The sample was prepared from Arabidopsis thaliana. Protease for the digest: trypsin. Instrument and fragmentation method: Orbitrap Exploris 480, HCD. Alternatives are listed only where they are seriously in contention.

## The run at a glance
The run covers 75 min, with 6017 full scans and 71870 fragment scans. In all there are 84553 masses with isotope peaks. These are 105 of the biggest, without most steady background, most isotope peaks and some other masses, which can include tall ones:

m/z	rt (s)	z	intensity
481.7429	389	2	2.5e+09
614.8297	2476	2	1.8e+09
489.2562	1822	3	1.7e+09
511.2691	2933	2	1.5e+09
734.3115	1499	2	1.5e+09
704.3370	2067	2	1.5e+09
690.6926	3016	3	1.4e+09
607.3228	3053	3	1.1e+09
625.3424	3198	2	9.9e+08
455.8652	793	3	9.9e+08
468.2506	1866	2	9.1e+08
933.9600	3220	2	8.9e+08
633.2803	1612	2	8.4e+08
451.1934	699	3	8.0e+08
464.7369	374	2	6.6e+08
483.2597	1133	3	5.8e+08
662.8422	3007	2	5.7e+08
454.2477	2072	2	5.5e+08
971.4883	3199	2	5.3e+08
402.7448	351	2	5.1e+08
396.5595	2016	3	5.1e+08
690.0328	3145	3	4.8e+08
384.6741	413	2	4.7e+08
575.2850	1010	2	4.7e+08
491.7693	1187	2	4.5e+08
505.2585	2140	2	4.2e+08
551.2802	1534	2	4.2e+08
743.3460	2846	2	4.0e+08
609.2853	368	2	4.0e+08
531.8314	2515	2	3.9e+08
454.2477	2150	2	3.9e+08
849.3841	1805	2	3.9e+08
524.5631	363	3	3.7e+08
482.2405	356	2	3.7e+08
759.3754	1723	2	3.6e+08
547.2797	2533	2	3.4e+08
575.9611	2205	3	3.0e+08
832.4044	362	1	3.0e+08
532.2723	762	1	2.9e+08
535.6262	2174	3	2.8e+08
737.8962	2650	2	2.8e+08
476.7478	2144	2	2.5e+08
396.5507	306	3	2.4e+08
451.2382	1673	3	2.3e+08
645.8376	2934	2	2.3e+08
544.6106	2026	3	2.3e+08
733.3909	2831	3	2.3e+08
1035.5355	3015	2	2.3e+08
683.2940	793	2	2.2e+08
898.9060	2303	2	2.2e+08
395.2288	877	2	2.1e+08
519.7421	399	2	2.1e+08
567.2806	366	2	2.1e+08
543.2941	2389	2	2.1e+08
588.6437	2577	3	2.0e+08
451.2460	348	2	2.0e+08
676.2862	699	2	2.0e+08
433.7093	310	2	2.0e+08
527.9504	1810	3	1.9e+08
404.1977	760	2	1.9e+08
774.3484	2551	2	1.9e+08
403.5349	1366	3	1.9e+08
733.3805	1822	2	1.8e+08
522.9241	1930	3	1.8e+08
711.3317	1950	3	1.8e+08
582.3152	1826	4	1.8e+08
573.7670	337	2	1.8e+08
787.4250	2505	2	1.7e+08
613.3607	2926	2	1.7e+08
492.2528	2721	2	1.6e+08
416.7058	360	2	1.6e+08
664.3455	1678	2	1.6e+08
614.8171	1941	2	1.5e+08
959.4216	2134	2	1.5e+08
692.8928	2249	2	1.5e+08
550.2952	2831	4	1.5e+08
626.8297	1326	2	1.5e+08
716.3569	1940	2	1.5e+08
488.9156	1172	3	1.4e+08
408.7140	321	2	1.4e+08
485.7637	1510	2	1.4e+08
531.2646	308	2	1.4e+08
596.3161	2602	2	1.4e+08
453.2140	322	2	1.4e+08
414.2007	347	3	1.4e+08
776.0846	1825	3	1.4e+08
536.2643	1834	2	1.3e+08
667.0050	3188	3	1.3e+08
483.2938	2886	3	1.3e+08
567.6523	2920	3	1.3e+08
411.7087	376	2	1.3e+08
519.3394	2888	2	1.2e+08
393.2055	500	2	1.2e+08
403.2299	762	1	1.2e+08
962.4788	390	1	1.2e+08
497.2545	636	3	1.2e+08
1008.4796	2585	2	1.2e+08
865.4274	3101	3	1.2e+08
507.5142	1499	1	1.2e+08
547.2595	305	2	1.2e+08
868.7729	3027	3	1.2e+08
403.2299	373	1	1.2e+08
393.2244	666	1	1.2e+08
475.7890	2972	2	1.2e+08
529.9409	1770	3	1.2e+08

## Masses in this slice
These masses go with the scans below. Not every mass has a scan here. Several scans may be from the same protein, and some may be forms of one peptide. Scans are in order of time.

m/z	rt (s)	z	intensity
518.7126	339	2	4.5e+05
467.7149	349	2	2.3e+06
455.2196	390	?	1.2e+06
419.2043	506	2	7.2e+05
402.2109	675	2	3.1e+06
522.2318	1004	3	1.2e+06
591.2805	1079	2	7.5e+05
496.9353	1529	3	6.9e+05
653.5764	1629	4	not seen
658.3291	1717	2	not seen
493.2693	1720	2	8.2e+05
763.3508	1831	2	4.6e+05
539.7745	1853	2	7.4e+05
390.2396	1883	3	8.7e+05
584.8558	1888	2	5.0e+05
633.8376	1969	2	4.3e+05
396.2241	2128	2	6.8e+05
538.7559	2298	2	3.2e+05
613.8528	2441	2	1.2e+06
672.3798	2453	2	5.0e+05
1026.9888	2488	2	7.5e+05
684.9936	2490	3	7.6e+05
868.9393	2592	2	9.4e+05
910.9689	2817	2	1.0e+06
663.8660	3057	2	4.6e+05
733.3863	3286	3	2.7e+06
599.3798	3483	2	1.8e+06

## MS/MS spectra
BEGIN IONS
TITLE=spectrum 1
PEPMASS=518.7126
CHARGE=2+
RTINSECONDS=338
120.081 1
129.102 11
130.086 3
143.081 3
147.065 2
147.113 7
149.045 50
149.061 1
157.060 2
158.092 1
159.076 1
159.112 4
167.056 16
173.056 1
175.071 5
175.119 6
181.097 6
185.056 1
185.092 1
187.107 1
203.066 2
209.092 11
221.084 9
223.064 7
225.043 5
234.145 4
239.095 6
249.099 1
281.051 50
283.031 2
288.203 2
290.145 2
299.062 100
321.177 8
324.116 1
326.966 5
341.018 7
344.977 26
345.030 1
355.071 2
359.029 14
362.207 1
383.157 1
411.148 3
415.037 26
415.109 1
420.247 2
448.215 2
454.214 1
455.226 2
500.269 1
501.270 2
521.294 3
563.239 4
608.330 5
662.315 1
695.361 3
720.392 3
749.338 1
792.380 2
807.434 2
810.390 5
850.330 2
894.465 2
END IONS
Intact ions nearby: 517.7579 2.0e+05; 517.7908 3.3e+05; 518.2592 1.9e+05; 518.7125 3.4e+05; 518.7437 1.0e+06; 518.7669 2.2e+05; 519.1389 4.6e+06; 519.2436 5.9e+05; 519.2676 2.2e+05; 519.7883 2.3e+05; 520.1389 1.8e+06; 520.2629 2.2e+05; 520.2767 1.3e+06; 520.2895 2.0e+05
Matches:
  GDDSVDASDR (confidence 90%)
Source protein: Protein TIC 20-v, chloroplastic (TIC20-V, Q9FM67)
Matched peaks: 175.119 is y1; 290.145 is y2; 448.215 is y4; 563.239 is y5; 662.315 is y6; 749.338 is y7; 173.056 is b2; 158.092 is y1-NH3

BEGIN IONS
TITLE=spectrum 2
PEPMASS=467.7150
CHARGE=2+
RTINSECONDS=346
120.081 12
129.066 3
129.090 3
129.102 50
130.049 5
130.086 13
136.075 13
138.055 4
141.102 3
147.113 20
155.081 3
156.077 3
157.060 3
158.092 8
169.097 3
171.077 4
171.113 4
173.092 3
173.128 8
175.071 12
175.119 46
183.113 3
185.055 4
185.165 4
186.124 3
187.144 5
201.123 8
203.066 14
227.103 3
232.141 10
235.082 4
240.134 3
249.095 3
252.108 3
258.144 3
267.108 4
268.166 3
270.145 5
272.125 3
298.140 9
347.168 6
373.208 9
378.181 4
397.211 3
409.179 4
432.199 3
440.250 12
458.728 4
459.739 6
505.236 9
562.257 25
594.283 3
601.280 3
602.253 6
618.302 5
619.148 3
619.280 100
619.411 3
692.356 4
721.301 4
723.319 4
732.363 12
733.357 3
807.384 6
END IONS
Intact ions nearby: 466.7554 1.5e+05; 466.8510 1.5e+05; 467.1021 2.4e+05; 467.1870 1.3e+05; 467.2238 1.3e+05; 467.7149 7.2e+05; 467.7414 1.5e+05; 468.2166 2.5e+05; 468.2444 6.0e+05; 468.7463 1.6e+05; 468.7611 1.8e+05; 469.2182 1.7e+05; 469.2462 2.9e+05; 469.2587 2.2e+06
Matches:
  DSLGGGGTDR (confidence 99%)
Source protein: Two pore calcium channel protein 1 (TPC1, Q94KI8)
Matched peaks: 175.119 is y1; 505.236 is y5; 562.257 is y6; 619.280 is y7; 732.363 is y8; 203.066 is b2; 158.092 is y1-NH3; 602.253 is y7-NH3; 185.055 is b2-H2O; 298.140 is b3-H2O; 175.071 is a2; 171.113 is internal LG; 173.128 is internal SL-CO; 183.113 is internal SL-H2O; 201.123 is internal SL; 240.134 is internal SLG-H2O; 258.144 is internal SLG

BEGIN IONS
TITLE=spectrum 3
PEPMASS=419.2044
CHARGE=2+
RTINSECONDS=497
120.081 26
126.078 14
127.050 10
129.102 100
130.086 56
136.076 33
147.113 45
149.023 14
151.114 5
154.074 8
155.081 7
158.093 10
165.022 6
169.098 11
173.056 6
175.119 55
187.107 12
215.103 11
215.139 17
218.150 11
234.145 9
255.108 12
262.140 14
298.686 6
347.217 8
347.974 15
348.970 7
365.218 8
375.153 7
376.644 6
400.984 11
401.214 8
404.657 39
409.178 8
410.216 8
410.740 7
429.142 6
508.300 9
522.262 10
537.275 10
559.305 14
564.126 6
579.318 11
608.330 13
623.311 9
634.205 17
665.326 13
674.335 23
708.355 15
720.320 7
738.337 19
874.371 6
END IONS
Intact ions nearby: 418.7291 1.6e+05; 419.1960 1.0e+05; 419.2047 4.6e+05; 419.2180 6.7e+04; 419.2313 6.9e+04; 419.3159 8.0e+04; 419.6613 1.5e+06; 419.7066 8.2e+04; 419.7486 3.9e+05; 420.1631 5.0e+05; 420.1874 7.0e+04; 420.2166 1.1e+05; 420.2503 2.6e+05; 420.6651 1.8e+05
Matches:
  VDTLM[Oxidation]DK (confidence 99%)
Source protein: Transaldolase (AN1_LOCUS22108, A0A654G0W2)
Matched peaks: 147.113 is y1; 262.140 is y2; 409.178 is y3; 522.262 is y4; 623.311 is y5; 738.337 is y6; 215.103 is b2; 129.102 is y1-H2O; 130.086 is y1-NH3; 674.335 is y6-CH4SO; 720.320 is y6-H2O; 187.107 is a2

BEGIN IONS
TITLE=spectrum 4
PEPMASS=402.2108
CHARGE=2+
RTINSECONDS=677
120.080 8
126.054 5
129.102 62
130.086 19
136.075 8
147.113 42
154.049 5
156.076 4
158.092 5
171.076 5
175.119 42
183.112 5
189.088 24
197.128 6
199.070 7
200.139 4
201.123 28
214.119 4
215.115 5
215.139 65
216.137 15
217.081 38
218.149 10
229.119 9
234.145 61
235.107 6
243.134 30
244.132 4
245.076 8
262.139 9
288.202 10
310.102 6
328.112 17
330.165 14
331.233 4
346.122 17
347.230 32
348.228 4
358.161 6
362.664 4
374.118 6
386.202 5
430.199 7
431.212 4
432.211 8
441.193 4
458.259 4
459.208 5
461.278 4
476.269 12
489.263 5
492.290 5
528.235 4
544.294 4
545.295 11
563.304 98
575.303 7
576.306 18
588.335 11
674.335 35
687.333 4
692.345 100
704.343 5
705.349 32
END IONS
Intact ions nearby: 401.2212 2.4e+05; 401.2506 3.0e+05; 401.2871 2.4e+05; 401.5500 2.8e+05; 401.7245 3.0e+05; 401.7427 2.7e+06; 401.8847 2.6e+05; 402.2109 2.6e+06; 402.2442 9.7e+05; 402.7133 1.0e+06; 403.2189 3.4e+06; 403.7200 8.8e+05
Matches:
  VEDELAK (confidence 65%)
Matched peaks: 147.113 is y1; 218.149 is y2; 331.233 is y3; 575.303 is y5; 704.343 is y6; 229.119 is b2; 129.102 is y1-H2O; 130.086 is y1-NH3; 200.139 is y2-H2O; 201.123 is a2

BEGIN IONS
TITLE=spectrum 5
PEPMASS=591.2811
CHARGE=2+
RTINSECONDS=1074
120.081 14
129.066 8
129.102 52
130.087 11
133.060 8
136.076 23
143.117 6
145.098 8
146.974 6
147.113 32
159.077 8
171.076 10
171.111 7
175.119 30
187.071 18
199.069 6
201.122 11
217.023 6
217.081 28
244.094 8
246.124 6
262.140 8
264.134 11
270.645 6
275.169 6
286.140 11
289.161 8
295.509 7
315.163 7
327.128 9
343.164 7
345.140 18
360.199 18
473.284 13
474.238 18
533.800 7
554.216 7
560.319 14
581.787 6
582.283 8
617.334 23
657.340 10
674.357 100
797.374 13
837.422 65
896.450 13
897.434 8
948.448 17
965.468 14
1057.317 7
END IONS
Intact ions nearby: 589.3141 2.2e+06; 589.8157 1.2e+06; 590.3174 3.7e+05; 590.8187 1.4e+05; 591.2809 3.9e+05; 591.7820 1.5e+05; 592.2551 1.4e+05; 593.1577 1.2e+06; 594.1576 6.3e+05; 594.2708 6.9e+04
Matches:
  TDQYGGSIANR (confidence 99%)
Source protein: 12-oxophytodienoate reductase 3 (OPR3, Q9FUP0)
Matched peaks: 175.119 is y1; 289.161 is y2; 360.199 is y3; 473.284 is y4; 560.319 is y5; 617.334 is y6; 674.357 is y7; 837.422 is y8; 965.468 is y9; 217.081 is b2; 345.140 is b3; 657.340 is y7-NH3; 948.448 is y9-NH3; 474.238 is y9-H2O^2+; 199.069 is b2-H2O; 327.128 is b3-H2O; 582.283 is precursor-H2O^2+; 201.122 is internal SI; 244.094 is internal DQ; 136.076 is immonium Y

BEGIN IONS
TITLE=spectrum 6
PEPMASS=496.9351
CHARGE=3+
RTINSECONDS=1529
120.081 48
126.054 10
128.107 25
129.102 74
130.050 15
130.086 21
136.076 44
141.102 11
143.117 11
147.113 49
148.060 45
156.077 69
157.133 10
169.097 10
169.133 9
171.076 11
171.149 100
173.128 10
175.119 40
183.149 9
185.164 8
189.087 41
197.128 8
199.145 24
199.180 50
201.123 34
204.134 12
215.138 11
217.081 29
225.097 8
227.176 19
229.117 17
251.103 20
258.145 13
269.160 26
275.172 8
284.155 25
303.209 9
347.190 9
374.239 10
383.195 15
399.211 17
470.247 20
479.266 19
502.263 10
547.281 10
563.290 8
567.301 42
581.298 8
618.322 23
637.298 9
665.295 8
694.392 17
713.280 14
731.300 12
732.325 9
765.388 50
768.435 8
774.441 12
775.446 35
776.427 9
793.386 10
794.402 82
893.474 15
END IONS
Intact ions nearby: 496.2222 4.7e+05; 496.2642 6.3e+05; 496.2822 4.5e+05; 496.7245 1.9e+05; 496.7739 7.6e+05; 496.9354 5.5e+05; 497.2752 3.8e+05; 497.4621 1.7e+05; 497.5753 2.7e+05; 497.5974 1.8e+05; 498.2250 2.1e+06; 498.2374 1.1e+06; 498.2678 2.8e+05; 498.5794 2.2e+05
Matches:
  ALTHTGLIDPASHR (confidence 90%)
Source protein: hypothetical protein (AXX17_At3g07450, A0A384LA38)
Matched peaks: 175.119 is y1; 399.211 is y3; 470.247 is y4; 567.301 is y5; 284.155 is y5^2+; 581.298 is b6; 694.392 is b7; 665.295 is y6-NH3; 563.290 is b6-H2O; 157.133 is a2

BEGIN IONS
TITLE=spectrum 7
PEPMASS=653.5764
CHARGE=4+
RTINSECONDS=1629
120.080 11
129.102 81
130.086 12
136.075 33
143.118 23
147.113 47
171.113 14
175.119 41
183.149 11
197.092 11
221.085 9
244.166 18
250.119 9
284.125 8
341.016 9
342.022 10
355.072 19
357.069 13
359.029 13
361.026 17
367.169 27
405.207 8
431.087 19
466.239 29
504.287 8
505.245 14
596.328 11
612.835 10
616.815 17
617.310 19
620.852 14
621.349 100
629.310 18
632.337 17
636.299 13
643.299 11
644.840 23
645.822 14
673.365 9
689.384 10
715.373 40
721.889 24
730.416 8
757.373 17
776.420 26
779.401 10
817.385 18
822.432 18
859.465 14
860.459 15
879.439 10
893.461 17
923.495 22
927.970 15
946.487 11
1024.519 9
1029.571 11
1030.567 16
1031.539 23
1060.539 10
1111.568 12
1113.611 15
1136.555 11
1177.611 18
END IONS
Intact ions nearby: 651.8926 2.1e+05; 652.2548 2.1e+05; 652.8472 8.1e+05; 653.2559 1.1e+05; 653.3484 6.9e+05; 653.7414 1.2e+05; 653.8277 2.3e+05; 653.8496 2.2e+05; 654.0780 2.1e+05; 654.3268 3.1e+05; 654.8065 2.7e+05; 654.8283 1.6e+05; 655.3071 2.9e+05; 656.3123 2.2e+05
Matches:
  ASHAVYQPNGGSPISSTNKPISENR (confidence 99%)
Source protein: 12-oxophytodienoate reductase 3 (OPR3, Q9FUP0)
Matched peaks: 175.119 is y1; 505.245 is y4; 715.373 is y6; 616.815 is y11^2+; 673.365 is y12^2+; 721.889 is y13^2+; 822.432 is y16^2+; 879.439 is y17^2+; 927.970 is y18^2+; 367.169 is b4; 466.239 is b5; 629.310 is b6; 757.373 is b7; 136.075 is immonium Y

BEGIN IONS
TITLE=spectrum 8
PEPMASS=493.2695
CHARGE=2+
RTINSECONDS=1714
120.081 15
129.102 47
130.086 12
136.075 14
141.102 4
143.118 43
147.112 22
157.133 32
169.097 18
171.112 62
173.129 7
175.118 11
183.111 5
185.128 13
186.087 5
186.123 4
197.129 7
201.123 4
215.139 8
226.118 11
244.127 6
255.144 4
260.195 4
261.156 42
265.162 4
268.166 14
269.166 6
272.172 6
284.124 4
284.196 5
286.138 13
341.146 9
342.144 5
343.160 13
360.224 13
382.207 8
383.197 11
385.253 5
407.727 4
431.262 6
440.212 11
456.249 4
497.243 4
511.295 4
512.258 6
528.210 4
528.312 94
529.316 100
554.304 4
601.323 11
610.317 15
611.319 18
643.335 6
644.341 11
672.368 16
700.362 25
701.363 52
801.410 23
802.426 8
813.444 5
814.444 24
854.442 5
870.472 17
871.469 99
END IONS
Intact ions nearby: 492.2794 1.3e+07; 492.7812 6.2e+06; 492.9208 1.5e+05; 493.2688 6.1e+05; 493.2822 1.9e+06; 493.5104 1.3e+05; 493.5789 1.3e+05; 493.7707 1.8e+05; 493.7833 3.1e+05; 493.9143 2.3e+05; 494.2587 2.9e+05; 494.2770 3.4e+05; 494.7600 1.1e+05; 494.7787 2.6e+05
Matches:
  ALEASEIPR (confidence 90%)
Source protein: 12-oxophytodienoate reductase 3 (OPR3, Q9FUP0)
Matched peaks: 175.118 is y1; 272.172 is y2; 385.253 is y3; 601.323 is y5; 672.368 is y6; 801.410 is y7; 185.128 is b2; 255.144 is y2-NH3; 157.133 is a2
Likely also present: IGLGDPAVNK, 2+, precursor 492.28. Ions: 147.112 is y1; 171.112 is b2; 261.156 is y2; 284.196 is b3; 360.224 is y3; 431.262 is y4; 528.312 is y5; 643.335 is y6; 700.362 is y7; 813.444 is y8

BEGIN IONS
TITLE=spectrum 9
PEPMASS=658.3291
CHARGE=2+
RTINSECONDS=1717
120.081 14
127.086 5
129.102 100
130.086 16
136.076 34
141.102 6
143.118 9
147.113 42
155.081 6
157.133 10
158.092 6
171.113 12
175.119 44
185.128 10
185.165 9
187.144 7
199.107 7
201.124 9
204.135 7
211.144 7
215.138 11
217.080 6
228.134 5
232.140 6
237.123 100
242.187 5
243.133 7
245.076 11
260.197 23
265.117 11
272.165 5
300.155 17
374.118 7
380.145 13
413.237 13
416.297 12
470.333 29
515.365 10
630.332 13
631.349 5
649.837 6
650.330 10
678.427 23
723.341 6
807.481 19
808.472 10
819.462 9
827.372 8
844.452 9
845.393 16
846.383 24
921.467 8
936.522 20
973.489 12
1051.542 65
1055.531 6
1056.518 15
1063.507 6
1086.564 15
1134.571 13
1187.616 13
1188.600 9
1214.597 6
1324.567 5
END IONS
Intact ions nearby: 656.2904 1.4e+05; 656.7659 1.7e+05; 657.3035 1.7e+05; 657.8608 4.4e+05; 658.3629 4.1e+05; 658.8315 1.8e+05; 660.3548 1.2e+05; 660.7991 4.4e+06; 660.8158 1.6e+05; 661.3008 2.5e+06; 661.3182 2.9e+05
Matches:
  TYDEEYVLKR (confidence 99%)
Source protein: hypothetical protein (AXX17_At3g07450, A0A384LA38)
Matched peaks: 175.119 is y1; 416.297 is y3; 515.365 is y4; 678.427 is y5; 807.481 is y6; 936.522 is y7; 1051.542 is y8; 1214.597 is y9; 265.117 is b2; 380.145 is b3; 158.092 is y1-NH3; 237.123 is a2; 374.118 is internal DEE; 136.076 is immonium Y

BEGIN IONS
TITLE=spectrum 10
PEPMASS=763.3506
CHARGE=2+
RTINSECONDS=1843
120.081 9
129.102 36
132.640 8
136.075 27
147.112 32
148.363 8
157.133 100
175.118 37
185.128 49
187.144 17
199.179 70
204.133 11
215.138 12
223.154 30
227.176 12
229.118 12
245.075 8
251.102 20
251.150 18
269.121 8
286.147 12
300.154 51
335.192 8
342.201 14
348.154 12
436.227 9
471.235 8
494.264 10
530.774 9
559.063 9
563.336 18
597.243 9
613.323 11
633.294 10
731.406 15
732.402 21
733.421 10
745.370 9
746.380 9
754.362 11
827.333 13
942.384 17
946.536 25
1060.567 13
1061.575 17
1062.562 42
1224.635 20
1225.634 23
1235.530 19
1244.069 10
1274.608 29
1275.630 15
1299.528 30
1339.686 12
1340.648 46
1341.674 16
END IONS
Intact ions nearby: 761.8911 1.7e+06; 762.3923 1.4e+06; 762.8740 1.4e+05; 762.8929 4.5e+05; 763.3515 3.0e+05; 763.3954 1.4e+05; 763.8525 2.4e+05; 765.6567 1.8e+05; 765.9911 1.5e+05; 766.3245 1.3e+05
Matches:
  IIDELDTEM[Oxidation]DSTK (confidence 99%)
Source protein: Syntaxin-61 (SYP61, Q946Y7)
Matched peaks: 147.112 is y1; 335.192 is y3; 827.333 is y7; 942.384 is y8; 1299.528 is y11; 227.176 is b2; 342.201 is b3; 129.102 is y1-H2O; 1235.530 is y11-CH4SO; 199.179 is a2

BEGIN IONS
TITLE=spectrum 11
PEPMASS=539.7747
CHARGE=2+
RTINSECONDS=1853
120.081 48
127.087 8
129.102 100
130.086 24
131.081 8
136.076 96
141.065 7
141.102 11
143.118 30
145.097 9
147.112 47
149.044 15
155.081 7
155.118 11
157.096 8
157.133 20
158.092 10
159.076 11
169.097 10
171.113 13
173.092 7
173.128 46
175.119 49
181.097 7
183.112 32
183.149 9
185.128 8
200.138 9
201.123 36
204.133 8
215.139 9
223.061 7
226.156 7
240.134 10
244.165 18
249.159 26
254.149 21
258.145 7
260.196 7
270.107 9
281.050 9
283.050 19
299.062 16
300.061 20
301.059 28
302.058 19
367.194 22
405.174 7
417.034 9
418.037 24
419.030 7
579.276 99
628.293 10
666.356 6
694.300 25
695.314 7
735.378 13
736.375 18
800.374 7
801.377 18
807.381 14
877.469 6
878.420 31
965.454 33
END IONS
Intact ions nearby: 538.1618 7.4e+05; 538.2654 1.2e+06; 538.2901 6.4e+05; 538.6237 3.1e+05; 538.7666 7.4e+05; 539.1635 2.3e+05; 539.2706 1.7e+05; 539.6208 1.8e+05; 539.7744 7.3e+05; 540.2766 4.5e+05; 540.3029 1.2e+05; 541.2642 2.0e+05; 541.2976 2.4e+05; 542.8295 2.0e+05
Matches:
  LSAIDPDGYK (confidence 99%)
Source protein: hypothetical protein (AXX17_At3g07450, A0A384LA38)
Matched peaks: 147.112 is y1; 367.194 is y3; 579.276 is y5; 694.300 is y6; 807.381 is y7; 878.420 is y8; 965.454 is y9; 201.123 is b2; 129.102 is y1-H2O; 130.086 is y1-NH3; 183.112 is b2-H2O; 254.149 is b3-H2O; 173.128 is a2; 244.165 is a3; 131.081 is internal SA-CO; 141.065 is internal SA-H2O; 157.133 is internal AI-CO; 159.076 is internal SA; 185.128 is internal AI; 270.107 is internal PDG; 136.076 is immonium Y

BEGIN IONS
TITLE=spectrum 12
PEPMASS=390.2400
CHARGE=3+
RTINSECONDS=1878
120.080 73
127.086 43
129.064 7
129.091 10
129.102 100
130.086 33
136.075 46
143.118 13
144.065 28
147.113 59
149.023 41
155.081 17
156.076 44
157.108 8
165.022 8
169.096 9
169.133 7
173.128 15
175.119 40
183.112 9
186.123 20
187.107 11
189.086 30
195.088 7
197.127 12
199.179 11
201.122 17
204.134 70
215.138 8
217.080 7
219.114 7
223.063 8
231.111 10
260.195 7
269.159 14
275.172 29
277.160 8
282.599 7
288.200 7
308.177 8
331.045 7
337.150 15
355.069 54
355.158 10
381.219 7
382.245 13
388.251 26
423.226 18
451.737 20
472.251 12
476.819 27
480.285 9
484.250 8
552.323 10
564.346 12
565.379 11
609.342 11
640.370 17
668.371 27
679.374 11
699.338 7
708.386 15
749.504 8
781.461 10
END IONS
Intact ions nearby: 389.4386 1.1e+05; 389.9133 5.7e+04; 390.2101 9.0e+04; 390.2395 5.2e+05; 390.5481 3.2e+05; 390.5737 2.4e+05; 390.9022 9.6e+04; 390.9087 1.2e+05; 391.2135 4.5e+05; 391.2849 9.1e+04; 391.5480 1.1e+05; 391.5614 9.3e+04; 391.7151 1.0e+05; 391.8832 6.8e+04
Matches:
  DTVRPVILAGK (confidence 99%)
Source protein: Protein LOW PSII ACCUMULATION 1, chloroplastic (LPA1, Q9SRY4)
Matched peaks: 147.113 is y1; 204.134 is y2; 275.172 is y3; 388.251 is y4; 476.819 is y9^2+; 217.080 is b2; 472.251 is b4; 668.371 is b6; 781.461 is b7; 129.102 is y1-H2O; 130.086 is y1-NH3; 186.123 is y2-H2O; 187.107 is y2-NH3; 189.086 is a2

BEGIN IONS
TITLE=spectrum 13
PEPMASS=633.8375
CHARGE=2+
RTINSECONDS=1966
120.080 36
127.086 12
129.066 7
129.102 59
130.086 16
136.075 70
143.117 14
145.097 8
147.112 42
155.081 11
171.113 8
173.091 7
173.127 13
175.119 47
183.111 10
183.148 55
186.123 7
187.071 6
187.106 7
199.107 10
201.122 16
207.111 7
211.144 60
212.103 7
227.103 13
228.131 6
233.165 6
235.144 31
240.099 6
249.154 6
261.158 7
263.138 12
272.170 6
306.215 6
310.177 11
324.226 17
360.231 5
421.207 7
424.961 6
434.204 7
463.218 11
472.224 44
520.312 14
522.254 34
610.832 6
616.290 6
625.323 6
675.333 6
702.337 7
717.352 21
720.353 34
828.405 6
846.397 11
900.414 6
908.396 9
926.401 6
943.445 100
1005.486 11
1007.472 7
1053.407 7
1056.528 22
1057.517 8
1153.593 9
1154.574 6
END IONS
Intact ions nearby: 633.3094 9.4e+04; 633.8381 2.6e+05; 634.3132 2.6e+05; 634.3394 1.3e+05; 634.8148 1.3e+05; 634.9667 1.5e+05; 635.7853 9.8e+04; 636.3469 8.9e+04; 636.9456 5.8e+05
Matches:
  IPLPETETPNR (confidence 99%)
Source protein: HXXXD-type acyl-transferase family protein (At5g67150, A0A5S9YI09)
Matched peaks: 175.119 is y1; 717.352 is y6; 846.397 is y7; 943.445 is y8; 472.224 is y8^2+; 1056.528 is y9; 1153.593 is y10; 211.144 is b2; 324.226 is b3; 463.218 is y8-H2O^2+; 306.215 is b3-H2O; 183.148 is a2; 625.323 is precursor-NH3^2+

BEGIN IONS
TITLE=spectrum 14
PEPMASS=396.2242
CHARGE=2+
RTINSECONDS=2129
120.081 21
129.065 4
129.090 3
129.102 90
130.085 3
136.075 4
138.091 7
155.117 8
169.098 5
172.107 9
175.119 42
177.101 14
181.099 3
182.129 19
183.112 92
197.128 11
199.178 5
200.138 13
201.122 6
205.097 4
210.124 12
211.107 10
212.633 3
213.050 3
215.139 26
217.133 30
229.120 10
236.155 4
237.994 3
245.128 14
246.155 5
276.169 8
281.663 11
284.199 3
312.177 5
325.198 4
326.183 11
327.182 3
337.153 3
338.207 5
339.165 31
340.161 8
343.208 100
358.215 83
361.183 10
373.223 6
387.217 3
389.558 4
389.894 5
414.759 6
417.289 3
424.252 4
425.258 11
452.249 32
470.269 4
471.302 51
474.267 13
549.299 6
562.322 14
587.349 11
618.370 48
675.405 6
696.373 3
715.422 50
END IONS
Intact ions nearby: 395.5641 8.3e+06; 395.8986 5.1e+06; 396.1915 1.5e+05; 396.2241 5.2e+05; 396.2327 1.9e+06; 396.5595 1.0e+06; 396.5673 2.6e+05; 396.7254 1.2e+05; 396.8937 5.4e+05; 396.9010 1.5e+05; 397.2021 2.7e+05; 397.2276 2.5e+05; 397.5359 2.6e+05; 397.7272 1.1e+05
Matches: unidentified

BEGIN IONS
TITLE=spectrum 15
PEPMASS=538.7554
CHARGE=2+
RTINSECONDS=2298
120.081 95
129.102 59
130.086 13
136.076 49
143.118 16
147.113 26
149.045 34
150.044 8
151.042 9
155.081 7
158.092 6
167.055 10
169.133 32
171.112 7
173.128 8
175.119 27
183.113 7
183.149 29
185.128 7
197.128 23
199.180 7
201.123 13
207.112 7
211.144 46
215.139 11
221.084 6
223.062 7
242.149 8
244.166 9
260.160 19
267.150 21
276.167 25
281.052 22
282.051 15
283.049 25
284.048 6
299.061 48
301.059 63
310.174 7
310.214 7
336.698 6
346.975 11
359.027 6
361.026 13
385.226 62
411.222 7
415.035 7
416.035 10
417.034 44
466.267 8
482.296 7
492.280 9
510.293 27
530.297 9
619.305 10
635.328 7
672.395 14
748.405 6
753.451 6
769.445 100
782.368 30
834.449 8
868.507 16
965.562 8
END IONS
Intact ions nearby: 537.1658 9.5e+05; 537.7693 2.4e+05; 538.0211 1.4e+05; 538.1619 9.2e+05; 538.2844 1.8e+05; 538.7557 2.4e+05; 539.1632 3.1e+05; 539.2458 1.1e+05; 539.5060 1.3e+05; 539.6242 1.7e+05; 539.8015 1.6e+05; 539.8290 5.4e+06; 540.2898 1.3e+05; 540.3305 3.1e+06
Matches:
  FFYEVDTR (confidence 98%)
Source protein: Glycine--tRNA ligase, chloroplastic/mitochondrial 2 (EDD1, Q8L785)
Matched peaks: 175.119 is y1; 276.167 is y2; 619.305 is y5; 782.368 is y6; 158.092 is y1-NH3; 267.150 is a2; 120.081 is immonium F; 136.076 is immonium Y

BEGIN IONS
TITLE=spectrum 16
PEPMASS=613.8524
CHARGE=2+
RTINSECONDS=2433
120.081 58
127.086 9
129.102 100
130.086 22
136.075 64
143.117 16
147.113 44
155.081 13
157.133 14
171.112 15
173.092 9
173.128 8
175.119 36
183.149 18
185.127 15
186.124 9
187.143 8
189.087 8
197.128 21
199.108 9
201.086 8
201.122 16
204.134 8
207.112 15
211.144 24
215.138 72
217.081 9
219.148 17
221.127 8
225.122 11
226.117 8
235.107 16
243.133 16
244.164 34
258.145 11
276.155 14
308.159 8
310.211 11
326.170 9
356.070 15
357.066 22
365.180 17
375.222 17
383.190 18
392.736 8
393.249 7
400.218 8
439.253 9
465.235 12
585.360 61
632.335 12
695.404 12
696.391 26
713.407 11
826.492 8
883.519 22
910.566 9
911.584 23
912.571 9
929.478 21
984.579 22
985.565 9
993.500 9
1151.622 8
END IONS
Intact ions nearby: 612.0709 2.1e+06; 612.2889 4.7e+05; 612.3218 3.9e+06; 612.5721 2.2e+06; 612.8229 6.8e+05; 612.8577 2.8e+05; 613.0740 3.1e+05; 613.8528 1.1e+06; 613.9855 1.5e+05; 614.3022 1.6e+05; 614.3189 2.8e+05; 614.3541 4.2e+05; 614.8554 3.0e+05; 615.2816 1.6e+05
Matches:
  ELTGLQPIVEK (confidence 99%)
Source protein: Protein TIC110, chloroplastic (TIC110, Q8LPR9)
Matched peaks: 147.113 is y1; 276.155 is y2; 375.222 is y3; 585.360 is y5; 713.407 is y6; 826.492 is y7; 883.519 is y8; 984.579 is y9; 243.133 is b2; 129.102 is y1-H2O; 130.086 is y1-NH3; 258.145 is y2-H2O; 695.404 is y6-H2O; 696.391 is y6-NH3; 225.122 is b2-H2O; 326.170 is b3-H2O; 383.190 is b4-H2O; 215.138 is a2; 310.211 is internal PIV; 400.218 is internal TGLQ; 439.253 is internal PIVE

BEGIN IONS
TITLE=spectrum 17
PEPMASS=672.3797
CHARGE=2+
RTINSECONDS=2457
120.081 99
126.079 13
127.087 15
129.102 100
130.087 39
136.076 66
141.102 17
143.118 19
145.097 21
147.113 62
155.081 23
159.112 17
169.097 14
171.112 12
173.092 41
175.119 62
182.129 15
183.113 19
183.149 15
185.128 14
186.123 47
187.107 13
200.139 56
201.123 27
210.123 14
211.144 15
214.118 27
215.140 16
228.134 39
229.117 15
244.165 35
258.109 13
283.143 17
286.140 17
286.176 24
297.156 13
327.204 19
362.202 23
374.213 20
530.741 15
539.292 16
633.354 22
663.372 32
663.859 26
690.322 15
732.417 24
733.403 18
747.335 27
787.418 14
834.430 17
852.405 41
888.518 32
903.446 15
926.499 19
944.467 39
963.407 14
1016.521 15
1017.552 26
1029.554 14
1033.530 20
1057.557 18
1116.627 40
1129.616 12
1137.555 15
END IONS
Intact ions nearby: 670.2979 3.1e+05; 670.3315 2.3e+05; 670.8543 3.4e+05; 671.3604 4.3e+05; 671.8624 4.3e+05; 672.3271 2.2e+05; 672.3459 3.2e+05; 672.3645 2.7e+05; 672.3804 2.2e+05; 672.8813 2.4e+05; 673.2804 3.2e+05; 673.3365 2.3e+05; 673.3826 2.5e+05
Matches:
  QVVEGVVSAIGASK (confidence 98%)
Source protein: 12-oxophytodienoate reductase 3 (OPR3, Q9FUP0)
Matched peaks: 147.113 is y1; 362.202 is y4; 633.354 is y7; 732.417 is y8; 888.518 is y10; 1017.552 is y11; 1116.627 is y12; 228.134 is b2; 327.204 is b3; 129.102 is y1-H2O; 130.087 is y1-NH3; 210.123 is b2-H2O; 200.139 is a2; 663.372 is precursor-H2O^2+; 663.859 is precursor-NH3^2+; 286.140 is internal VEG; 286.176 is internal VVS

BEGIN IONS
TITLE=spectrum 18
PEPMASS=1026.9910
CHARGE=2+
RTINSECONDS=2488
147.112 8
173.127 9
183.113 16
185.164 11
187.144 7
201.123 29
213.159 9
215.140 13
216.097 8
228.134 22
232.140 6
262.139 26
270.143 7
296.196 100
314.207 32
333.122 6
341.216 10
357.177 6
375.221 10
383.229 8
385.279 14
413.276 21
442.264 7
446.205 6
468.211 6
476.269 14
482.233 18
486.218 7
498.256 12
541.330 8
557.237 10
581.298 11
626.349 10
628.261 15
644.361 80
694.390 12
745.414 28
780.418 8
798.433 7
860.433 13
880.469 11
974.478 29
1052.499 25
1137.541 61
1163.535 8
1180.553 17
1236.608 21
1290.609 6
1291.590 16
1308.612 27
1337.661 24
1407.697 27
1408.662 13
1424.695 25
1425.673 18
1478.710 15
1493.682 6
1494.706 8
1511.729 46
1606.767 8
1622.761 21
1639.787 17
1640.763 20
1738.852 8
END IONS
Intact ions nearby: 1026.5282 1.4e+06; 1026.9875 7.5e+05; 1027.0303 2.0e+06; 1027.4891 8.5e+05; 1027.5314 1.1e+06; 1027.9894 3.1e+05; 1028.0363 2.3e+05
Matches:
  ELGM[Oxidation]QAVQQGDADLVSYGR (confidence 99%)
Source protein: 12-oxophytodienoate reductase 3 (OPR3, Q9FUP0)
Matched peaks: 232.140 is y2; 482.233 is y4; 581.298 is y5; 694.390 is y6; 880.469 is y8; 1052.499 is y10; 1180.553 is y11; 1308.612 is y12; 1407.697 is y13; 1478.710 is y14; 1606.767 is y15; 1163.535 is y11-NH3; 1290.609 is y12-H2O; 1291.590 is y12-NH3; 557.237 is b5-H2O; 1408.662 is b14-CH4SO; 1640.763 is b16-H2O; 215.140 is a2; 333.122 is internal GM[Oxidation]Q; 446.205 is internal LGM[Oxidation]Q
Likely also present: VTIVQSSTVYNDTPATIDK, 2+, precursor 1026.53. Ions: 147.112 is y1; 201.123 is b2; 262.139 is y2; 314.207 is b3; 375.221 is y3; 413.276 is b4; 476.269 is y4; 541.330 is b5; 644.361 is y6; 860.433 is y8; 974.478 is y9; 1137.541 is y10; 1236.608 is y11; 1337.661 is y12; 1738.852 is y16

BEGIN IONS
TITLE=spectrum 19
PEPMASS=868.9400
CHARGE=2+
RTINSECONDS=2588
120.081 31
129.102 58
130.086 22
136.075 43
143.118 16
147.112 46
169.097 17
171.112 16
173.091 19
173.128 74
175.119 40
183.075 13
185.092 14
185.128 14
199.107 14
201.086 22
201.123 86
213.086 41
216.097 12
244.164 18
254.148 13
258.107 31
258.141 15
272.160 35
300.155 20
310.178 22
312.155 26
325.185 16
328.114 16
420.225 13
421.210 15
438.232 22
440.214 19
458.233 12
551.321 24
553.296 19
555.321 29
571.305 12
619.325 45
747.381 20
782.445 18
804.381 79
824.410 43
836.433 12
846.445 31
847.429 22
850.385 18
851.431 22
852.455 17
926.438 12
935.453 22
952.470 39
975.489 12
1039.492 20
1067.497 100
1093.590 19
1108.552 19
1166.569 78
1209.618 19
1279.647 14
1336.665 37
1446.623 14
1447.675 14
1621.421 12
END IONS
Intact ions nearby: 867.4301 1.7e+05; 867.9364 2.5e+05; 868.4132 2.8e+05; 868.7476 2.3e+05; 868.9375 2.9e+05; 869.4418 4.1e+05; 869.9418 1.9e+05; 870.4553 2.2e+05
Matches:
  SLAEGLVDQGSEIQYK (confidence 99%)
Source protein: Prolycopene isomerase, chloroplastic (CRTISO, Q9M9Y8)
Matched peaks: 147.112 is y1; 310.178 is y2; 438.232 is y3; 551.321 is y4; 824.410 is y7; 952.470 is y8; 1067.497 is y9; 1166.569 is y10; 1279.647 is y11; 1336.665 is y12; 201.123 is b2; 272.160 is b3; 458.233 is b5; 571.305 is b6; 129.102 is y1-H2O; 130.086 is y1-NH3; 420.225 is y3-H2O; 421.210 is y3-NH3; 935.453 is y8-NH3; 254.148 is b3-H2O; 440.214 is b5-H2O; 553.296 is b6-H2O; 1039.492 is b11-H2O; 173.128 is a2; 244.164 is a3; 143.118 is internal GL-CO; 171.112 is internal GL; 173.091 is internal AE-CO; 183.075 is internal AE-H2O; 185.128 is internal LA; 201.086 is internal AE; 258.107 is internal AEG; 300.155 is internal EGL; 136.075 is immonium Y

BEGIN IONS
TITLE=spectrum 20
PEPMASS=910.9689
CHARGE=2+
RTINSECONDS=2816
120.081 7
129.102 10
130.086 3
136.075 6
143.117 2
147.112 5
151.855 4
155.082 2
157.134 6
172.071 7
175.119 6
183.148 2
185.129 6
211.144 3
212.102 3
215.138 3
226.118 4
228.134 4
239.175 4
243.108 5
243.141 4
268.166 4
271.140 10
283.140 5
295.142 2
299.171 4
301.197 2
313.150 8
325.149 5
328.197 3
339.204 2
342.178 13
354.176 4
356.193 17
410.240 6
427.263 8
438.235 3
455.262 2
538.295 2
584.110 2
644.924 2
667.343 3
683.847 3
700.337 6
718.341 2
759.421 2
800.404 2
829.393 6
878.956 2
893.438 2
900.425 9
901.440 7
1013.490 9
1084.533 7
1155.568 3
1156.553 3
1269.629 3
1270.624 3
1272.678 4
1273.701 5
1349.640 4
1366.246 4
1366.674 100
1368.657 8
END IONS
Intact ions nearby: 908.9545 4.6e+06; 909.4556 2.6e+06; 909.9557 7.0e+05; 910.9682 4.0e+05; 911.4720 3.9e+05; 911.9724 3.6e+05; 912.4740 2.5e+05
Matches:
  ALNGVPNAALAEYYAQR (confidence 99%)
Source protein: 12-oxophytodienoate reductase 3 (OPR3, Q9FUP0)
Matched peaks: 175.119 is y1; 700.337 is y5; 829.393 is y6; 900.425 is y7; 1013.490 is y8; 1084.533 is y9; 1155.568 is y10; 1269.629 is y11; 1366.674 is y12; 683.847 is y12^2+; 185.129 is b2; 299.171 is b3; 356.193 is b4; 455.262 is b5; 1349.640 is y12-NH3; 438.235 is b5-NH3; 157.134 is a2; 328.197 is a4; 427.263 is a5; 172.071 is internal NG; 212.102 is internal PN; 228.134 is internal LN; 271.140 is internal NGV; 283.140 is internal PNA; 354.176 is internal PNAA; 538.295 is internal PNAALA; 136.075 is immonium Y; 1270.624 is y11 iso1

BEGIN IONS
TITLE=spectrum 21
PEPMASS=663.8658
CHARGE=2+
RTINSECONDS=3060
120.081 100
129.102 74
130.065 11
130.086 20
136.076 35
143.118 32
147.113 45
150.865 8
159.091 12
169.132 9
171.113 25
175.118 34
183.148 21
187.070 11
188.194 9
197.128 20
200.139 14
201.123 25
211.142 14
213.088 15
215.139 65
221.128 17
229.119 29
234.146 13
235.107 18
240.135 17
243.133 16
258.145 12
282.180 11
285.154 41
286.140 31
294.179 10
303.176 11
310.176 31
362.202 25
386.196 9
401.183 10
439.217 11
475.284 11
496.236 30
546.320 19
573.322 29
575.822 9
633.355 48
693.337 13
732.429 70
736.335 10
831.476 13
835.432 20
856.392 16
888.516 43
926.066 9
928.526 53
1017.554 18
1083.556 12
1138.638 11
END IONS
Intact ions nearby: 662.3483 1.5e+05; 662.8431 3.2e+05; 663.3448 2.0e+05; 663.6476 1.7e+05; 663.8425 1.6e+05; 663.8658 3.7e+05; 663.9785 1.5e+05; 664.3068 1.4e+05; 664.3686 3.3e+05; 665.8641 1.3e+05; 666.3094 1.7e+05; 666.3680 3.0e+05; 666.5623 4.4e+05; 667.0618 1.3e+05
Against scan 17, the neutral mass is about 17.03 Da lighter. Shared peaks include scan 17's y1, y4, y7, y8, y10 and y11. Moved by the same mass: that scan's b3 to 310.176.
Matches:
  [Gln->pyro-Glu]-QVVEGVVSAIGASK (confidence 99%)
Source protein: 12-oxophytodienoate reductase 3 (OPR3, Q9FUP0)
Matched peaks: 147.113 is y1; 234.146 is y2; 362.202 is y4; 475.284 is y5; 546.320 is y6; 633.355 is y7; 732.429 is y8; 888.516 is y10; 1017.554 is y11; 310.176 is b3; 439.217 is b4; 496.236 is b5; 129.102 is y1-H2O; 130.086 is y1-NH3; 835.432 is b9-NH3; 282.180 is a3; 240.135 is internal VSA-H2O; 258.145 is internal VSA; 286.140 is internal VEG

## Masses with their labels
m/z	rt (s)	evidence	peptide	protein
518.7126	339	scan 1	GDDSVDASDR	TIC20-V
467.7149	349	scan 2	DSLGGGGTDR	TPC1
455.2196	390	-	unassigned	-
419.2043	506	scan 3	VDTLM[Oxidation]DK	Transaldolase (A0A654G0W2)
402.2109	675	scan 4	VEDELAK (uncertain)	-
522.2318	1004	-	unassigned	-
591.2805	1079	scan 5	TDQYGGSIANR	OPR3
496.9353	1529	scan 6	ALTHTGLIDPASHR	hypothetical protein (A0A384LA38)
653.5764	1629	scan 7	ASHAVYQPNGGSPISSTNKPISENR	OPR3
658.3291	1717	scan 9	TYDEEYVLKR	hypothetical protein (A0A384LA38)
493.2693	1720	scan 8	ALEASEIPR	OPR3
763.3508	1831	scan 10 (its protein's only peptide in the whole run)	IIDELDTEM[Oxidation]DSTK	SYP61 (rests on one peptide)
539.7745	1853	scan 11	LSAIDPDGYK	hypothetical protein (A0A384LA38)
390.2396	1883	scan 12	DTVRPVILAGK	LPA1
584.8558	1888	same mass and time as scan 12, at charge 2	DTVRPVILAGK	LPA1
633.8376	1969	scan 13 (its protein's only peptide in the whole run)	IPLPETETPNR	HXXXD-type acyl-transferase family protein (A0A5S9YI09) (rests on one peptide)
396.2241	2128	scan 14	unassigned	-
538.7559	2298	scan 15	FFYEVDTR	EDD1
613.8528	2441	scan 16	ELTGLQPIVEK	TIC110
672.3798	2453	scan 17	QVVEGVVSAIGASK	OPR3
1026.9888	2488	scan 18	ELGM[Oxidation]QAVQQGDADLVSYGR	OPR3
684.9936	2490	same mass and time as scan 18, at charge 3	ELGM[Oxidation]QAVQQGDADLVSYGR	OPR3
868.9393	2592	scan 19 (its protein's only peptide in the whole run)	SLAEGLVDQGSEIQYK	CRTISO (rests on one peptide)
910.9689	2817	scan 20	ALNGVPNAALAEYYAQR	OPR3
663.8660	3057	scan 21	[Gln->pyro-Glu]-QVVEGVVSAIGASK	OPR3
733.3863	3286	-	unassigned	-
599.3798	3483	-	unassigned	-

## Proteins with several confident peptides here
- Scans 5, 7, 8, 17, 18, 20 and 21: 6 peptides of 12-oxophytodienoate reductase 3 (OPR3, Q9FUP0). These scans cover residues 37-53, 113-137, 155-163, 205-215, 221-234 and 326-344 of its 391 residues.
- Scans 6, 9 and 11: 3 peptides of hypothetical protein (AXX17_At3g07450, A0A384LA38). These scans cover residues 48-57, 71-84 and 111-120 of its 159 residues.